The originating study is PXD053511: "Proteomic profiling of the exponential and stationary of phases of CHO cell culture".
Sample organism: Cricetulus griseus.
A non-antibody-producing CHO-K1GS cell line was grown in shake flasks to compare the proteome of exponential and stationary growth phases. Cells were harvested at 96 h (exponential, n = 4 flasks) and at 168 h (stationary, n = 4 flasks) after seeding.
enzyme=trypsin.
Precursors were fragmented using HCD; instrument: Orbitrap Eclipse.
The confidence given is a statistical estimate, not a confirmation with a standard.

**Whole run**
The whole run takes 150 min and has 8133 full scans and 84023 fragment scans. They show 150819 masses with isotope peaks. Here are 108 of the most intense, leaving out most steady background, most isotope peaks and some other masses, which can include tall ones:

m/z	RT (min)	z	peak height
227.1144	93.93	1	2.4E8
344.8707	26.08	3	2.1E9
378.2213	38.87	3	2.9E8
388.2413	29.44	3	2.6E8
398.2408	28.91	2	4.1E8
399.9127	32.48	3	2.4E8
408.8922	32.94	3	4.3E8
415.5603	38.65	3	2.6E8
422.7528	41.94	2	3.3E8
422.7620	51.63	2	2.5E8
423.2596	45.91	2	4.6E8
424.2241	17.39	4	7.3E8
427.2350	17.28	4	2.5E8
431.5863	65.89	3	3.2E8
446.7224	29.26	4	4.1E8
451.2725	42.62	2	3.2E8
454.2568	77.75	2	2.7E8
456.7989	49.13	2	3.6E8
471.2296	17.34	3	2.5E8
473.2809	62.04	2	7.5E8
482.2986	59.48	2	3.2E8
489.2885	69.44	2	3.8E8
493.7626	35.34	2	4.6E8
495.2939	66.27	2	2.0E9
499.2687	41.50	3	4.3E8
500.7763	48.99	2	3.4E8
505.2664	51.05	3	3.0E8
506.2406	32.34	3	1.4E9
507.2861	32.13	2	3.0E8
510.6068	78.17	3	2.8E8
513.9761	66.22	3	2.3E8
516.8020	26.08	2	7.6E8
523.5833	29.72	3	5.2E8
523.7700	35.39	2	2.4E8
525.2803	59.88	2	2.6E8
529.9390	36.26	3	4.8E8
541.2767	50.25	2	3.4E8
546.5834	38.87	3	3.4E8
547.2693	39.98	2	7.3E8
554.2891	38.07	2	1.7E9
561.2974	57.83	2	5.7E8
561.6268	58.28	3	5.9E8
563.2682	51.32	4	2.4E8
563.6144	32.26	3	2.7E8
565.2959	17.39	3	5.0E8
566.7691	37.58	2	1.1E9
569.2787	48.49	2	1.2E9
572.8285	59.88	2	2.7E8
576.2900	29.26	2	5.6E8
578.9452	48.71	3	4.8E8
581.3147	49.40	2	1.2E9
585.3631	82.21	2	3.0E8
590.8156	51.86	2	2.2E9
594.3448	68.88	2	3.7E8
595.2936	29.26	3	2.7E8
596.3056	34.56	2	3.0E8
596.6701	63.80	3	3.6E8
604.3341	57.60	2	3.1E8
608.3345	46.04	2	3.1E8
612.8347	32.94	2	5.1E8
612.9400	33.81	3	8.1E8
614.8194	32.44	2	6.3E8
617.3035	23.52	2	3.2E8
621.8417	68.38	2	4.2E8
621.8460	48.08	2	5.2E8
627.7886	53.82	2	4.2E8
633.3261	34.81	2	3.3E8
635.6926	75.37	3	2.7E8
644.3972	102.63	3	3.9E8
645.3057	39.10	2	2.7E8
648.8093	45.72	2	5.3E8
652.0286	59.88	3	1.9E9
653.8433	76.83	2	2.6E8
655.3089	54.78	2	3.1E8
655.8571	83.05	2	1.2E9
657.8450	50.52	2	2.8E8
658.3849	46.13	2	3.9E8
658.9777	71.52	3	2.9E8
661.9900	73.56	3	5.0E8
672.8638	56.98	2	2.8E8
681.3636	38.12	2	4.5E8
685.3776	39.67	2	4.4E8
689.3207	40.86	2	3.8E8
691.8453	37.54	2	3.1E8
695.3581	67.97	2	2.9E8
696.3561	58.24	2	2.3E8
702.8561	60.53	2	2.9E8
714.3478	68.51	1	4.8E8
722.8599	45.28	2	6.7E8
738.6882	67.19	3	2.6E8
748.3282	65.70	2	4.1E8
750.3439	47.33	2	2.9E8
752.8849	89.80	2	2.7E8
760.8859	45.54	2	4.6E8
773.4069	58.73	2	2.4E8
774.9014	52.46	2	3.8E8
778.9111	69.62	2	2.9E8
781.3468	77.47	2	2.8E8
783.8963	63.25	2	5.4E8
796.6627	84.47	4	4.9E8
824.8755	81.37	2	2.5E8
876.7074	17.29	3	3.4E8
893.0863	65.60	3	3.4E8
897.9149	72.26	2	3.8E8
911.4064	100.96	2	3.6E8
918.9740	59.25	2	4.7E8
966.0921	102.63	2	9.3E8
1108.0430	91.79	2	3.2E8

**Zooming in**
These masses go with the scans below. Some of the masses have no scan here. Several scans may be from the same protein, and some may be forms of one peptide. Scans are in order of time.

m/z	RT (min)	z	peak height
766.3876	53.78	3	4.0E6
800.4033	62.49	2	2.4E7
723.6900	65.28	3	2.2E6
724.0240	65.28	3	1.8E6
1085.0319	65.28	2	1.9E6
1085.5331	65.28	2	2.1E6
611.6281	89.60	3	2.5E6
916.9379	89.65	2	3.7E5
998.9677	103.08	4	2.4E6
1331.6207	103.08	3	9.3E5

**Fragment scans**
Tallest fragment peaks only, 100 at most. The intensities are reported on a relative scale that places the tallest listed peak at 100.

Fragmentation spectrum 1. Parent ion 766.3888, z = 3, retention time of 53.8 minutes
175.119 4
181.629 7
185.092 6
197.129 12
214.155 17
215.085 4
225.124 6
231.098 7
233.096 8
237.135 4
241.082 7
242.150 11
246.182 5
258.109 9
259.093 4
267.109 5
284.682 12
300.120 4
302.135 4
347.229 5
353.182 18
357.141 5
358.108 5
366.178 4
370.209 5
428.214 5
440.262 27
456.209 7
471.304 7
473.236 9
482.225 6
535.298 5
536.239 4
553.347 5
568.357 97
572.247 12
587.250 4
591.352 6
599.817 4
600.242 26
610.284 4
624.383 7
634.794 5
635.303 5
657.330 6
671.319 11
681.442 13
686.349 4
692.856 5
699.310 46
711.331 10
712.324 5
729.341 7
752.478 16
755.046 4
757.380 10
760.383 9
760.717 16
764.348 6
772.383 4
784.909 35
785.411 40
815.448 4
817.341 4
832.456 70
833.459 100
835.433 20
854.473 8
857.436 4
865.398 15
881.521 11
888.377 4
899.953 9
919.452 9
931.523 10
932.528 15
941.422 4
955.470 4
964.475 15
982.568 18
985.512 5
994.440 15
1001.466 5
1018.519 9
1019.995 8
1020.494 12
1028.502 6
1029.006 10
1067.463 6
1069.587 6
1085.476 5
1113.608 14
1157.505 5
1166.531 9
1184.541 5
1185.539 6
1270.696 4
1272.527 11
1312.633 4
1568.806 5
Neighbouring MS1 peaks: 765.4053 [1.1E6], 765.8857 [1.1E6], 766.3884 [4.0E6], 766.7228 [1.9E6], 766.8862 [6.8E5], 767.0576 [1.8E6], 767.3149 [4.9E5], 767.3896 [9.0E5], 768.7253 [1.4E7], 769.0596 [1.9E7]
Best candidate: QLQEETPSDGVMTEALPPARK [secure]
Fragment annotation:
ion	m/z
a2	214.155
b2-NH3	225.124
b2	242.150
y5++	284.682
internal-PSD	300.120
internal-TEA	302.135
b3-NH3	353.182
internal-PSDG	357.141
b3	370.209
internal-PSDGV	456.209
y4	471.304
b4-NH3	482.225
y5	568.357
internal-PSDGVM	587.250
b5-H2O	610.284
y6	681.442
b6-H2O	711.331
b6	729.341
y7	752.478
p-H2O+++	760.383
p-NH3+++	760.717
y15++	784.909
y15++ isotope	785.411
y16++	835.433
y8	881.521
y17++	899.953
y18-H2O++	955.470
y18++	964.475
y9	982.568
y19-NH3++	1019.995
y19-NH3++ isotope	1020.494
y19++	1028.502
y19++ isotope	1029.006
b10-H2O	1067.463
b10	1085.476
y10	1113.608
b11-H2O	1166.531
b11	1184.541
b11 isotope	1185.539
y15	1568.806
Probable second peptide in the scan: FADEHVPGSPFTVK (2+), giving y2 246.182, y3 347.229, y5 591.352, b5 600.242, b6 699.310, y8 832.456, y9 931.523

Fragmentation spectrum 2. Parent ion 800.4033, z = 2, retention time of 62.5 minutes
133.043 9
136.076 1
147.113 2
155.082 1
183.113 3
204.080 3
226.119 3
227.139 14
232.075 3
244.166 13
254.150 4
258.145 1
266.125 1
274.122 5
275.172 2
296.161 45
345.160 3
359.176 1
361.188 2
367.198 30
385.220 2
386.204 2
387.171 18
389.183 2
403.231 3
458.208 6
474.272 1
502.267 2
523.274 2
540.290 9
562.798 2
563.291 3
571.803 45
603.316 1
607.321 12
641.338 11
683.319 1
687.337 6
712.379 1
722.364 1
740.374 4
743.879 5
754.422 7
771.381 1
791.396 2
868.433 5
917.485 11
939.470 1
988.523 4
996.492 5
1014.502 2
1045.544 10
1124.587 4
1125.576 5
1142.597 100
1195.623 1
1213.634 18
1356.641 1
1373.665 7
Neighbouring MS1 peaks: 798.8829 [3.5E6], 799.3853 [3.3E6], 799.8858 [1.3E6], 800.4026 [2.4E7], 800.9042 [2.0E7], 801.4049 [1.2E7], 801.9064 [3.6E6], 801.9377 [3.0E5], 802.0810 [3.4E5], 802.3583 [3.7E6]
Best candidate: [+42.0106]-ALC[+57.0215]APGAYLTHQQK [secure]
Fragment annotation:
ion	m/z
Imm-C(cam)	133.043
Imm-Y	136.076
y1	147.113
internal-PG	155.082
internal-C[+57.0215]A-CO	204.080
internal-APG	226.119
b2	227.139
internal-C[+57.0215]A	232.075
y2-NH3	258.145
internal-HQ	266.125
internal-LC[+57.0215]	274.122
y2	275.172
internal-LC[+57.0215]A	345.160
a3	359.176
y3-H2O	385.220
y3-NH3	386.204
b3	387.171
internal-PGAY	389.183
y3	403.231
b4	458.208
internal-PGAYL	502.267
y9++	523.274
y4	540.290
y10-H2O++	562.798
y10-NH3++	563.291
y10++	571.803
internal-PGAYLT	603.316
y11++	607.321
y5	641.338
b7	683.319
y12++	687.337
y13++	743.879
y6	754.422
p-H2O++	791.396
y7	917.485
y8	988.523
y9	1045.544
y10-H2O	1124.587
y10-NH3	1125.576
y10	1142.597
y11-H2O	1195.623
y11	1213.634
y12-NH3	1356.641
y12	1373.665

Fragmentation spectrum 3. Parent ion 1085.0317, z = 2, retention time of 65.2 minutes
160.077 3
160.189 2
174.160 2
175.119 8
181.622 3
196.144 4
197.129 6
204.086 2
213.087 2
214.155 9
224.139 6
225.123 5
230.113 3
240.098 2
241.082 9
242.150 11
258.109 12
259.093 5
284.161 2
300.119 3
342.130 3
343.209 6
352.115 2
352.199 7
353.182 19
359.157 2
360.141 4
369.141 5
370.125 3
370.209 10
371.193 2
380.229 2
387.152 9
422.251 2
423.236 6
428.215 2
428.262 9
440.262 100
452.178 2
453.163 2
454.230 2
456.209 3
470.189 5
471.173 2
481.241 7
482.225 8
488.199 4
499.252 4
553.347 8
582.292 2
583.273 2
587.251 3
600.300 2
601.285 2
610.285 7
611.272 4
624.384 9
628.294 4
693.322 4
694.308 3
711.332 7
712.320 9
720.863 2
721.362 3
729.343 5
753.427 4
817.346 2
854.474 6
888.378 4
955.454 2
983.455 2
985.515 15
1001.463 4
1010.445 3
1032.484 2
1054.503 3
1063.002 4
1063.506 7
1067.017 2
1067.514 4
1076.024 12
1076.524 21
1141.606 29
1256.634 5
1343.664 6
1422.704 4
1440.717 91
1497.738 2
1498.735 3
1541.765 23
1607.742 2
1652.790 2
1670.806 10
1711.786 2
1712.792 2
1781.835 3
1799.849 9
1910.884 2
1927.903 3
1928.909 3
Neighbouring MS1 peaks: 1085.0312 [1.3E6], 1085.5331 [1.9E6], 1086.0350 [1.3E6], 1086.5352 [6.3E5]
Against scan 1, this peptide measures about 128.10 Da lighter. The peaks in common include that scan's b2, b3 and b6. Shifted by that mass: scan 1's y4 to 343.209 (y3 here), y5 to 440.262 (y4 here), y6 to 553.347 (y5 here), y7 to 624.384 (y6 here), y8 to 753.427 (y7 here).
Best candidate: QLQEETPSDGVMTEALPPAR [secure]
Fragment annotation:
ion	m/z
y1	175.119
a2	214.155
b2-H2O	224.139
b2-NH3	225.123
internal-QE-CO	230.113
internal-QE-H2O	240.098
internal-EE-H2O	241.082
b2	242.150
internal-QE	258.109
internal-EE	259.093
internal-PSD	300.119
internal-EET-H2O	342.130
y3	343.209
b3-H2O	352.199
b3-NH3	353.182
internal-SDGV	359.157
internal-EET	360.141
internal-QEE-H2O	369.141
b3	370.209
internal-LQE	371.193
internal-QEE	387.152
y4-H2O	422.251
y4-NH3	423.236
y4	440.262
internal-PSDGV	456.209
b4-H2O	481.241
b4-NH3	482.225
internal-QEET	488.199
b4	499.252
y5	553.347
internal-PSDGVM	587.251
a5	600.300
b5-H2O	610.285
b5-NH3	611.272
y6	624.384
b5	628.294
b6-H2O	711.332
b6-NH3	712.320
y14++	720.863
y14++ isotope	721.362
b6	729.343
y7	753.427
y8	854.474
y18-H2O++	955.454
y9	985.515
b9-H2O	1010.445
p-H2O++	1076.024
p-NH3++	1076.524
y11	1141.606
y12	1256.634
y13	1343.664
y14-H2O	1422.704
y14	1440.717
y15	1541.765
y16-H2O	1652.790
y16	1670.806
b16-H2O	1711.786
b16-H2O isotope	1712.792
y17-H2O	1781.835
y17	1799.849
y18-NH3	1910.884
y18	1927.903
y18 isotope	1928.909

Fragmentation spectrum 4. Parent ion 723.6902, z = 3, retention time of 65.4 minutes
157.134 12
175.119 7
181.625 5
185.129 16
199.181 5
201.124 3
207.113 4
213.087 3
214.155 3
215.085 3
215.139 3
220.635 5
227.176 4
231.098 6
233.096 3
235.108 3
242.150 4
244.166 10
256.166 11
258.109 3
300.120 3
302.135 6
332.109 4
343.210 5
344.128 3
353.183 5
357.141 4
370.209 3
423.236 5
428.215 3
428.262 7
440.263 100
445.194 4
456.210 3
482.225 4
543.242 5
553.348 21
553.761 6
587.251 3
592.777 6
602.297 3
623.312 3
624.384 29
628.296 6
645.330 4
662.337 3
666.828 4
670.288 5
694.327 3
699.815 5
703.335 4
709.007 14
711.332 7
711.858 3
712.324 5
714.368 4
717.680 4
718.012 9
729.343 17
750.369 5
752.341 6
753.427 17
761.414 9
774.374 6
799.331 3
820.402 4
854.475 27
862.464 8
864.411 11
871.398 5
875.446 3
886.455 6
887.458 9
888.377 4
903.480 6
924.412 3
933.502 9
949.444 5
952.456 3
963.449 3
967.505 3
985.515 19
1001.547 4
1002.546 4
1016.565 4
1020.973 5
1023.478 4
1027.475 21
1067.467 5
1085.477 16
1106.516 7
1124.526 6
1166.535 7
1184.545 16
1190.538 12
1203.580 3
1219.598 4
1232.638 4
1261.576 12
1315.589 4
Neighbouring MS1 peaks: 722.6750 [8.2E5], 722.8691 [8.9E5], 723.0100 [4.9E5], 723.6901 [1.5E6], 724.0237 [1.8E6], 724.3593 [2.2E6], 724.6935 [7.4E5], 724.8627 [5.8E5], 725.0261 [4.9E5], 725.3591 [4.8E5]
Same neutral mass as scan 3, at another charge and at about the same time. Shared peaks include that scan's y1, y3, y4, y5, y6, y7, y8 and y9.
Best candidate: QLQEETPSDGVMTEALPPAR [secure]
Fragment annotation:
ion	m/z
internal-AL-CO	157.134
y1	175.119
internal-AL	185.129
internal-ET-H2O	213.087
a2	214.155
internal-MT-H2O	215.085
y4++	220.635
internal-ET	231.098
internal-MT	233.096
b2	242.150
internal-QE	258.109
internal-PSD	300.120
internal-TEA	302.135
y3	343.210
b3-NH3	353.183
internal-PSDG	357.141
b3	370.209
y4-NH3	423.236
y4	440.263
internal-PSDGV	456.210
b4-NH3	482.225
y5	553.348
internal-PSDGVM	587.251
y6	624.384
b5	628.296
b6-H2O	711.332
y14-H2O++	711.858
p-H2O+++	717.680
p-NH3+++	718.012
b6	729.343
y7	753.427
y8	854.475
y9-H2O	967.505
y9	985.515
b10-H2O	1067.467
b10	1085.477
b11-H2O	1166.535
b11	1184.545
b12	1315.589
Probable second peptide in the scan: C[+57.0215]LAVHPDMVTIATGQVAGTTK (3+), giving y8 761.414, y9 862.464, b8 924.412, y10 933.502, b9 1023.478, b10 1124.526

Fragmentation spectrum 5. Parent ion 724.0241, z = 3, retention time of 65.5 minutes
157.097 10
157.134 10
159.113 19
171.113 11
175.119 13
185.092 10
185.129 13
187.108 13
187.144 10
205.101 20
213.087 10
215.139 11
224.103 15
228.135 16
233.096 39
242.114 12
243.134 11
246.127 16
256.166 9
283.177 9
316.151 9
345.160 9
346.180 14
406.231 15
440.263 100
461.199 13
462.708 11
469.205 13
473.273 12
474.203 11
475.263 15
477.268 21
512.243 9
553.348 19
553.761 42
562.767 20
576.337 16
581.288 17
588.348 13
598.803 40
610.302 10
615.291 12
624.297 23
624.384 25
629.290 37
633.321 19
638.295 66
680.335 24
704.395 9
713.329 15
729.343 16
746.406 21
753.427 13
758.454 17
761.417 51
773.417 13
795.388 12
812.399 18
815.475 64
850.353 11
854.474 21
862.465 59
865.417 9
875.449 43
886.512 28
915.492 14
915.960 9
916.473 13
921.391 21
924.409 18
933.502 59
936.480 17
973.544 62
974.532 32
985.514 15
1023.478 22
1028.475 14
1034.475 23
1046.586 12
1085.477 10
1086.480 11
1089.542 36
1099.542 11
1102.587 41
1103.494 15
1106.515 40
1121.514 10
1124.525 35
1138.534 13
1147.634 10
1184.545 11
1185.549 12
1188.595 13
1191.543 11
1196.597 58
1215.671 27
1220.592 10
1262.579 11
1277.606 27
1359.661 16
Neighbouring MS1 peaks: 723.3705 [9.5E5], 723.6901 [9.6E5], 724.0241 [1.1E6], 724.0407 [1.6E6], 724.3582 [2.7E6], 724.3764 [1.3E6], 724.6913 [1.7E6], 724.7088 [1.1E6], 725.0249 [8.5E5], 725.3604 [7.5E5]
Best candidate: QLQEETPSDGVMTEALPPAR at M+1 [probable]
Fragment annotation:
ion	m/z
y1	175.119
y4	440.263
y5	553.348
y6	624.384
b6	729.343
y7	753.427
y8	854.474
y9	985.514
b10	1085.477
b10 isotope	1086.480
b11	1184.545
b11 isotope	1185.549

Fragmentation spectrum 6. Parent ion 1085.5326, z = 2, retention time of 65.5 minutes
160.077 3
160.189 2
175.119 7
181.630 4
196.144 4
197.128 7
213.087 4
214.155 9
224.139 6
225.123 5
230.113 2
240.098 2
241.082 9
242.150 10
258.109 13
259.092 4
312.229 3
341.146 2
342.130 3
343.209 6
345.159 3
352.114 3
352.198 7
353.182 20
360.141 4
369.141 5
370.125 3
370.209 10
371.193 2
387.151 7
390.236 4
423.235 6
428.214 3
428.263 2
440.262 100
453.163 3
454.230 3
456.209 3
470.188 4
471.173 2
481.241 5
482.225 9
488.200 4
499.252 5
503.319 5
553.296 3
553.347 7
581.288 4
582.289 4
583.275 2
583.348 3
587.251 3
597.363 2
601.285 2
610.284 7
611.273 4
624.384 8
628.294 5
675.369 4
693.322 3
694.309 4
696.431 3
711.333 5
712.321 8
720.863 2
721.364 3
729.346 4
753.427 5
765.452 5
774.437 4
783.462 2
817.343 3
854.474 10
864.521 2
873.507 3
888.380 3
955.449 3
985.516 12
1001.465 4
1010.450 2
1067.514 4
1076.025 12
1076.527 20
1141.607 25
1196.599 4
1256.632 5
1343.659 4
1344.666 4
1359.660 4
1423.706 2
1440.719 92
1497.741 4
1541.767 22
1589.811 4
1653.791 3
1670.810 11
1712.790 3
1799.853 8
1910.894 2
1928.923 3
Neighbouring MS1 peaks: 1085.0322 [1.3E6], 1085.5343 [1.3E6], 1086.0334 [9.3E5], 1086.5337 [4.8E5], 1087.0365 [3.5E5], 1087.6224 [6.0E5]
Best candidate: QLQEETPSDGVMTEALPPAR at M+1 [secure]
Fragment annotation:
ion	m/z
y1	175.119
a2	214.155
b2-H2O	224.139
b2-NH3	225.123
internal-QE-CO	230.113
internal-QE-H2O	240.098
internal-EE-H2O	241.082
b2	242.150
internal-QE	258.109
internal-EE	259.092
internal-EET-H2O	342.130
y3	343.209
b3-H2O	352.198
b3-NH3	353.182
internal-EET	360.141
internal-QEE-H2O	369.141
b3	370.209
internal-LQE	371.193
internal-QEE	387.151
y4-NH3	423.235
y4	440.262
internal-PSDGV	456.209
b4-H2O	481.241
b4-NH3	482.225
internal-QEET	488.200
b4	499.252
y5	553.347
internal-PSDGVM	587.251
b5-H2O	610.284
b5-NH3	611.273
y6	624.384
b5	628.294
b6-H2O	711.333
b6-NH3	712.321
y14++	720.863
y14++ isotope	721.364
b6	729.346
y7	753.427
y8	854.474
y18-H2O++	955.449
y9	985.516
b9-H2O	1010.450
p-H2O++	1076.025
p-NH3++	1076.527
y11	1141.607
y12	1256.632
y13	1343.659
y13 isotope	1344.666
y14	1440.719
y15	1541.767
y16-NH3	1653.791
y16	1670.810
y17	1799.853
y18-NH3	1910.894

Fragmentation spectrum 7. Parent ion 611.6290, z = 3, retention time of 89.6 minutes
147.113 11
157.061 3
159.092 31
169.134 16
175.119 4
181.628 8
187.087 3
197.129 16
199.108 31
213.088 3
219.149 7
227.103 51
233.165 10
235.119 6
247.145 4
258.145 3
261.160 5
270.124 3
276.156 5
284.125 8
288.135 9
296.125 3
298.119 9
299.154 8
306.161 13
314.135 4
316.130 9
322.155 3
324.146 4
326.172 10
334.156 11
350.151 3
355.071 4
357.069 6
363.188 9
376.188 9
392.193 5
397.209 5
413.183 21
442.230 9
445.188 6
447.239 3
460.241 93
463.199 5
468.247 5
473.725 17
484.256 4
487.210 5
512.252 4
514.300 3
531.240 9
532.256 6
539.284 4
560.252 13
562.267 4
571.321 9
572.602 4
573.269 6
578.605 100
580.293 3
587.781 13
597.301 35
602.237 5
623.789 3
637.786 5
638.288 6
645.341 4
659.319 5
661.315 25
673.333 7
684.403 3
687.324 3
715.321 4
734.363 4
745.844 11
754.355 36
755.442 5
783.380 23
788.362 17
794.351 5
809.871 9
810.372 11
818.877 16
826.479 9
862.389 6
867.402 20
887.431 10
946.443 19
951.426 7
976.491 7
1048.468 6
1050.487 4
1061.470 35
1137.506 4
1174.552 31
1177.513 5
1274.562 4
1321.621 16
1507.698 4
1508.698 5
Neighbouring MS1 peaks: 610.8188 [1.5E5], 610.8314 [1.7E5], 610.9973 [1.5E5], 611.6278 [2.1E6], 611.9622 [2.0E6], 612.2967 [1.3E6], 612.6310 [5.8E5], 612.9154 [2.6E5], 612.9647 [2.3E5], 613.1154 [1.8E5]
Best candidate: VPEWFLDYWHPSEK [secure]
Fragment annotation:
ion	m/z
y1	147.113
Imm-W	159.092
a2	169.134
b2	197.129
internal-PE-CO	199.108
internal-PE	227.103
internal-FL-CO	233.165
internal-HP	235.119
y2-H2O	258.145
internal-FL	261.160
y2	276.156
internal-EW-CO	288.135
internal-PSE-H2O	296.125
internal-EW-H2O	298.119
y5++	299.154
internal-WF-CO	306.161
internal-PSE	314.135
internal-EW	316.130
internal-YW-CO	322.155
internal-WH	324.146
b3	326.172
internal-WF	334.156
internal-YW	350.151
y3	363.188
internal-FLD	376.188
y6++	392.193
internal-PEW	413.183
y4-H2O	442.230
internal-EWF-H2O	445.188
internal-WFL	447.239
y4	460.241
internal-EWF	463.199
y7++	473.725
a4	484.256
internal-YWH	487.210
b4	512.252
y8++	531.240
internal-PEWF	560.252
internal-WFLD	562.267
y13+++	578.605
y9++	587.781
y5	597.301
internal-DYWH	602.237
b5	659.319
y10++	661.315
internal-PEWFL	673.333
b10++	687.324
y11-NH3++	745.844
y11++	754.355
y6	783.380
internal-PEWFLD	788.362
y12-H2O++	809.871
y12-H2O++ isotope	810.372
y12++	818.877
y13++	867.402
b7	887.431
y7	946.443
b8	1050.487
y8	1061.470
y9	1174.552
y10	1321.621
y11	1507.698
y11 isotope	1508.698

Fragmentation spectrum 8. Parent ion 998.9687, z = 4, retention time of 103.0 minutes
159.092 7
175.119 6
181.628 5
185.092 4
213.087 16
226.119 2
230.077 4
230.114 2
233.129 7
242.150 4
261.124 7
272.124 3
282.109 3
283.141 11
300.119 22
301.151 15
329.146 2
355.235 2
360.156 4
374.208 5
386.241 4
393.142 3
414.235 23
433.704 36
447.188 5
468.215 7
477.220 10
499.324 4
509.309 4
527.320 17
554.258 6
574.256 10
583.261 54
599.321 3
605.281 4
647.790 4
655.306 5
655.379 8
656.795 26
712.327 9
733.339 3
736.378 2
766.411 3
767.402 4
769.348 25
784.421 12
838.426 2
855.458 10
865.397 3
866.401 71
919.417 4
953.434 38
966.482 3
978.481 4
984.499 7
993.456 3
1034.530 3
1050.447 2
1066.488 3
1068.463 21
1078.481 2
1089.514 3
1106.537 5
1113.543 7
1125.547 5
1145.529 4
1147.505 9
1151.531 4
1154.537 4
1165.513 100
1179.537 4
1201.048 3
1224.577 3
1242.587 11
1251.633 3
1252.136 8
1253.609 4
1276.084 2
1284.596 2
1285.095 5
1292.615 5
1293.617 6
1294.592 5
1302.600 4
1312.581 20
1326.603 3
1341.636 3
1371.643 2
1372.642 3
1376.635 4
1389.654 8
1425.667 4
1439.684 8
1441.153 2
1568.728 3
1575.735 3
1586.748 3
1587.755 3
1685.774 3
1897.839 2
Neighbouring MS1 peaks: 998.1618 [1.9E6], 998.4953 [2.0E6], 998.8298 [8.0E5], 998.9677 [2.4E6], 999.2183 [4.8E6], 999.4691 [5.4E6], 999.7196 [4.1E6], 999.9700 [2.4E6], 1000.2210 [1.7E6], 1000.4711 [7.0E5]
Best candidate: ATQLLQEAEEEFWQNQHPQPYIFPDSPGGTSYER [secure]
Fragment annotation:
ion	m/z
Imm-W	159.092
y1	175.119
internal-SP	185.092
internal-PD	213.087
internal-PQ	226.119
internal-TQ	230.114
internal-PY-CO	233.129
internal-QL	242.150
internal-PY	261.124
internal-PDS-H2O	282.109
b3-H2O	283.141
internal-PDS	300.119
b3	301.151
internal-QEA	329.146
internal-QLL	355.235
internal-FPD	360.156
internal-PYI	374.208
a4	386.241
b4	414.235
y8++	433.704
internal-FPDS	447.188
y9-H2O++	468.215
y9++	477.220
a5	499.324
b5-H2O	509.309
b5	527.320
y4	554.258
y11-H2O++	574.256
y11++	583.261
internal-PQPYI	599.321
y12-H2O++	647.790
y5	655.306
b6	655.379
y12++	656.795
y6	712.327
b7-H2O	766.411
b7-NH3	767.402
y7	769.348
b7	784.421
b8-NH3	838.426
b8	855.458
y8	866.401
y9	953.434
b9-H2O	966.482
b9	984.499
y10-H2O	1050.447
y10	1068.463
b10	1113.543
y20++	1145.529
y11-H2O	1147.505
b19++	1154.537
y11	1165.513
y21-NH3++	1201.048
b11-H2O	1224.577
b11	1242.587
b21-NH3++	1276.084
b21++	1284.596
b21++ isotope	1285.095
y22++	1302.600
y12	1312.581
b12-H2O	1371.643
b12-H2O isotope	1372.642
b12	1389.654
y13	1425.667
b13	1575.735
y15	1685.774

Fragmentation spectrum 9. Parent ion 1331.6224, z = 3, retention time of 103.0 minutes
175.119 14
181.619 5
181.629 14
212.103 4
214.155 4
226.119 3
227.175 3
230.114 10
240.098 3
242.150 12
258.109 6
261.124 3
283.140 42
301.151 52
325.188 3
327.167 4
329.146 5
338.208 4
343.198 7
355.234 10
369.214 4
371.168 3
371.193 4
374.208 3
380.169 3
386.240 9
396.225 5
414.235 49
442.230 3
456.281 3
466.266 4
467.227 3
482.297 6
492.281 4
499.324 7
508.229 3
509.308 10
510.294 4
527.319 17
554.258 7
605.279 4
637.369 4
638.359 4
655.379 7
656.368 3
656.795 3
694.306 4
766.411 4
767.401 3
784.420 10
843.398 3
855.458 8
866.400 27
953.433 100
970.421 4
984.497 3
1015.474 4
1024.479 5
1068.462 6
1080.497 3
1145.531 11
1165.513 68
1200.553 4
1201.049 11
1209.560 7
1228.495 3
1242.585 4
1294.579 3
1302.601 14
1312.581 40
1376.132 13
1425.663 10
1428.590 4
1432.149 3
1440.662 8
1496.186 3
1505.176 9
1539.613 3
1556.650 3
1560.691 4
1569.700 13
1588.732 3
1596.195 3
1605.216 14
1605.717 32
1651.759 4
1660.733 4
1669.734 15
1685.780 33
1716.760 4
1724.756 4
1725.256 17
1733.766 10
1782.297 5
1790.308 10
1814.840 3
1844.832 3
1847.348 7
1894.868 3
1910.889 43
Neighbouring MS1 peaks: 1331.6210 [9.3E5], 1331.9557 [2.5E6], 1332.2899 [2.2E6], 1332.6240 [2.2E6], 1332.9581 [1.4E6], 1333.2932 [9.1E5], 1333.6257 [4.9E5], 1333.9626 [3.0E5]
Same neutral mass as scan 8, at another charge and at about the same time. Shared peaks include scan 8's y10, y11, y12, y12++, y13, y15, y20++ and y22++.
Best candidate: ATQLLQEAEEEFWQNQHPQPYIFPDSPGGTSYER [secure]
Fragment annotation:
ion	m/z
y1	175.119
internal-PGG	212.103
internal-QL-CO	214.155
internal-PQ	226.119
internal-LL	227.175
internal-TQ	230.114
internal-QE-H2O	240.098
internal-QL	242.150
internal-QE	258.109
internal-PY	261.124
b3-H2O	283.140
b3	301.151
internal-TQL-H2O	325.188
internal-QEA	329.146
internal-TQL	343.198
internal-QLL	355.234
internal-QNQ	371.168
internal-LQE	371.193
internal-PYI	374.208
internal-NQH	380.169
a4	386.240
b4-H2O	396.225
b4	414.235
internal-LQEA	442.230
internal-TQLL	456.281
y3	467.227
a5	499.324
internal-QNQH	508.229
b5-H2O	509.308
b5-NH3	510.294
b5	527.319
y4	554.258
b6-H2O	637.369
b6	655.379
y12++	656.795
b7-H2O	766.411
b7-NH3	767.401
b7	784.420
y15++	843.398
b8	855.458
y8	866.400
y9	953.433
b9	984.497
y18-H2O++	1015.474
y18++	1024.479
y10	1068.462
y20++	1145.531
y11	1165.513
y21-H2O++	1200.553
y21-NH3++	1201.049
y21++	1209.560
b11	1242.585
y12-H2O	1294.579
y22++	1302.601
y12	1312.581
y23++	1376.132
y13	1425.663
y24-NH3++	1432.149
y24++	1440.662
y25++	1505.176
y26-H2O++	1560.691
y26++	1569.700
y14	1588.732
y27++	1605.216
y27++ isotope	1605.717
y28-H2O++	1660.733
y28++	1669.734
y15	1685.780
y29-H2O++	1724.756
y29-NH3++	1725.256
y29++	1733.766
y30++	1790.308
y17	1910.889

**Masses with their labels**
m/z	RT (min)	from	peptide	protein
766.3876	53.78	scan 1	QLQEETPSDGVMTEALPPARK	NADH dehydrogenase [ubiquinone] 1 beta subcomplex subunit 9 (A0A9J7JYH3)
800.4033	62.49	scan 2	[+42.0106]-ALC[+57.0215]APGAYLTHQQK	NADH dehydrogenase [ubiquinone] 1 beta subcomplex subunit 9 (A0A9J7JYH3)
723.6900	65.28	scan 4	QLQEETPSDGVMTEALPPAR	NADH dehydrogenase [ubiquinone] 1 beta subcomplex subunit 9 (A0A9J7JYH3)
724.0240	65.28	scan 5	QLQEETPSDGVMTEALPPAR at M+1	NADH dehydrogenase [ubiquinone] 1 beta subcomplex subunit 9 (A0A9J7JYH3)
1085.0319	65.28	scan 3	QLQEETPSDGVMTEALPPAR	NADH dehydrogenase [ubiquinone] 1 beta subcomplex subunit 9 (A0A9J7JYH3)
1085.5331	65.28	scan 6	QLQEETPSDGVMTEALPPAR at M+1	NADH dehydrogenase [ubiquinone] 1 beta subcomplex subunit 9 (A0A9J7JYH3)
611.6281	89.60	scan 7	VPEWFLDYWHPSEK	NADH dehydrogenase [ubiquinone] 1 beta subcomplex subunit 9 (A0A9J7JYH3)
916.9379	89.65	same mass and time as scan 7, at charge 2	VPEWFLDYWHPSEK	NADH dehydrogenase [ubiquinone] 1 beta subcomplex subunit 9 (A0A9J7JYH3)
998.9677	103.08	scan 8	ATQLLQEAEEEFWQNQHPQPYIFPDSPGGTSYER	NADH dehydrogenase [ubiquinone] 1 beta subcomplex subunit 9 (A0A9J7JYH3)
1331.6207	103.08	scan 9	ATQLLQEAEEEFWQNQHPQPYIFPDSPGGTSYER	NADH dehydrogenase [ubiquinone] 1 beta subcomplex subunit 9 (A0A9J7JYH3)

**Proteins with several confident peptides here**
- Scans 1, 2, 3, 4, 5, 6, 7, 8 and 9: 5 peptides of NADH dehydrogenase [ubiquinone] 1 beta subcomplex subunit 9 (LOC113830680, A0A9J7JYH3). These scans cover residues 2-15, 60-93, 99-112 and 139-159 of its 179 residues.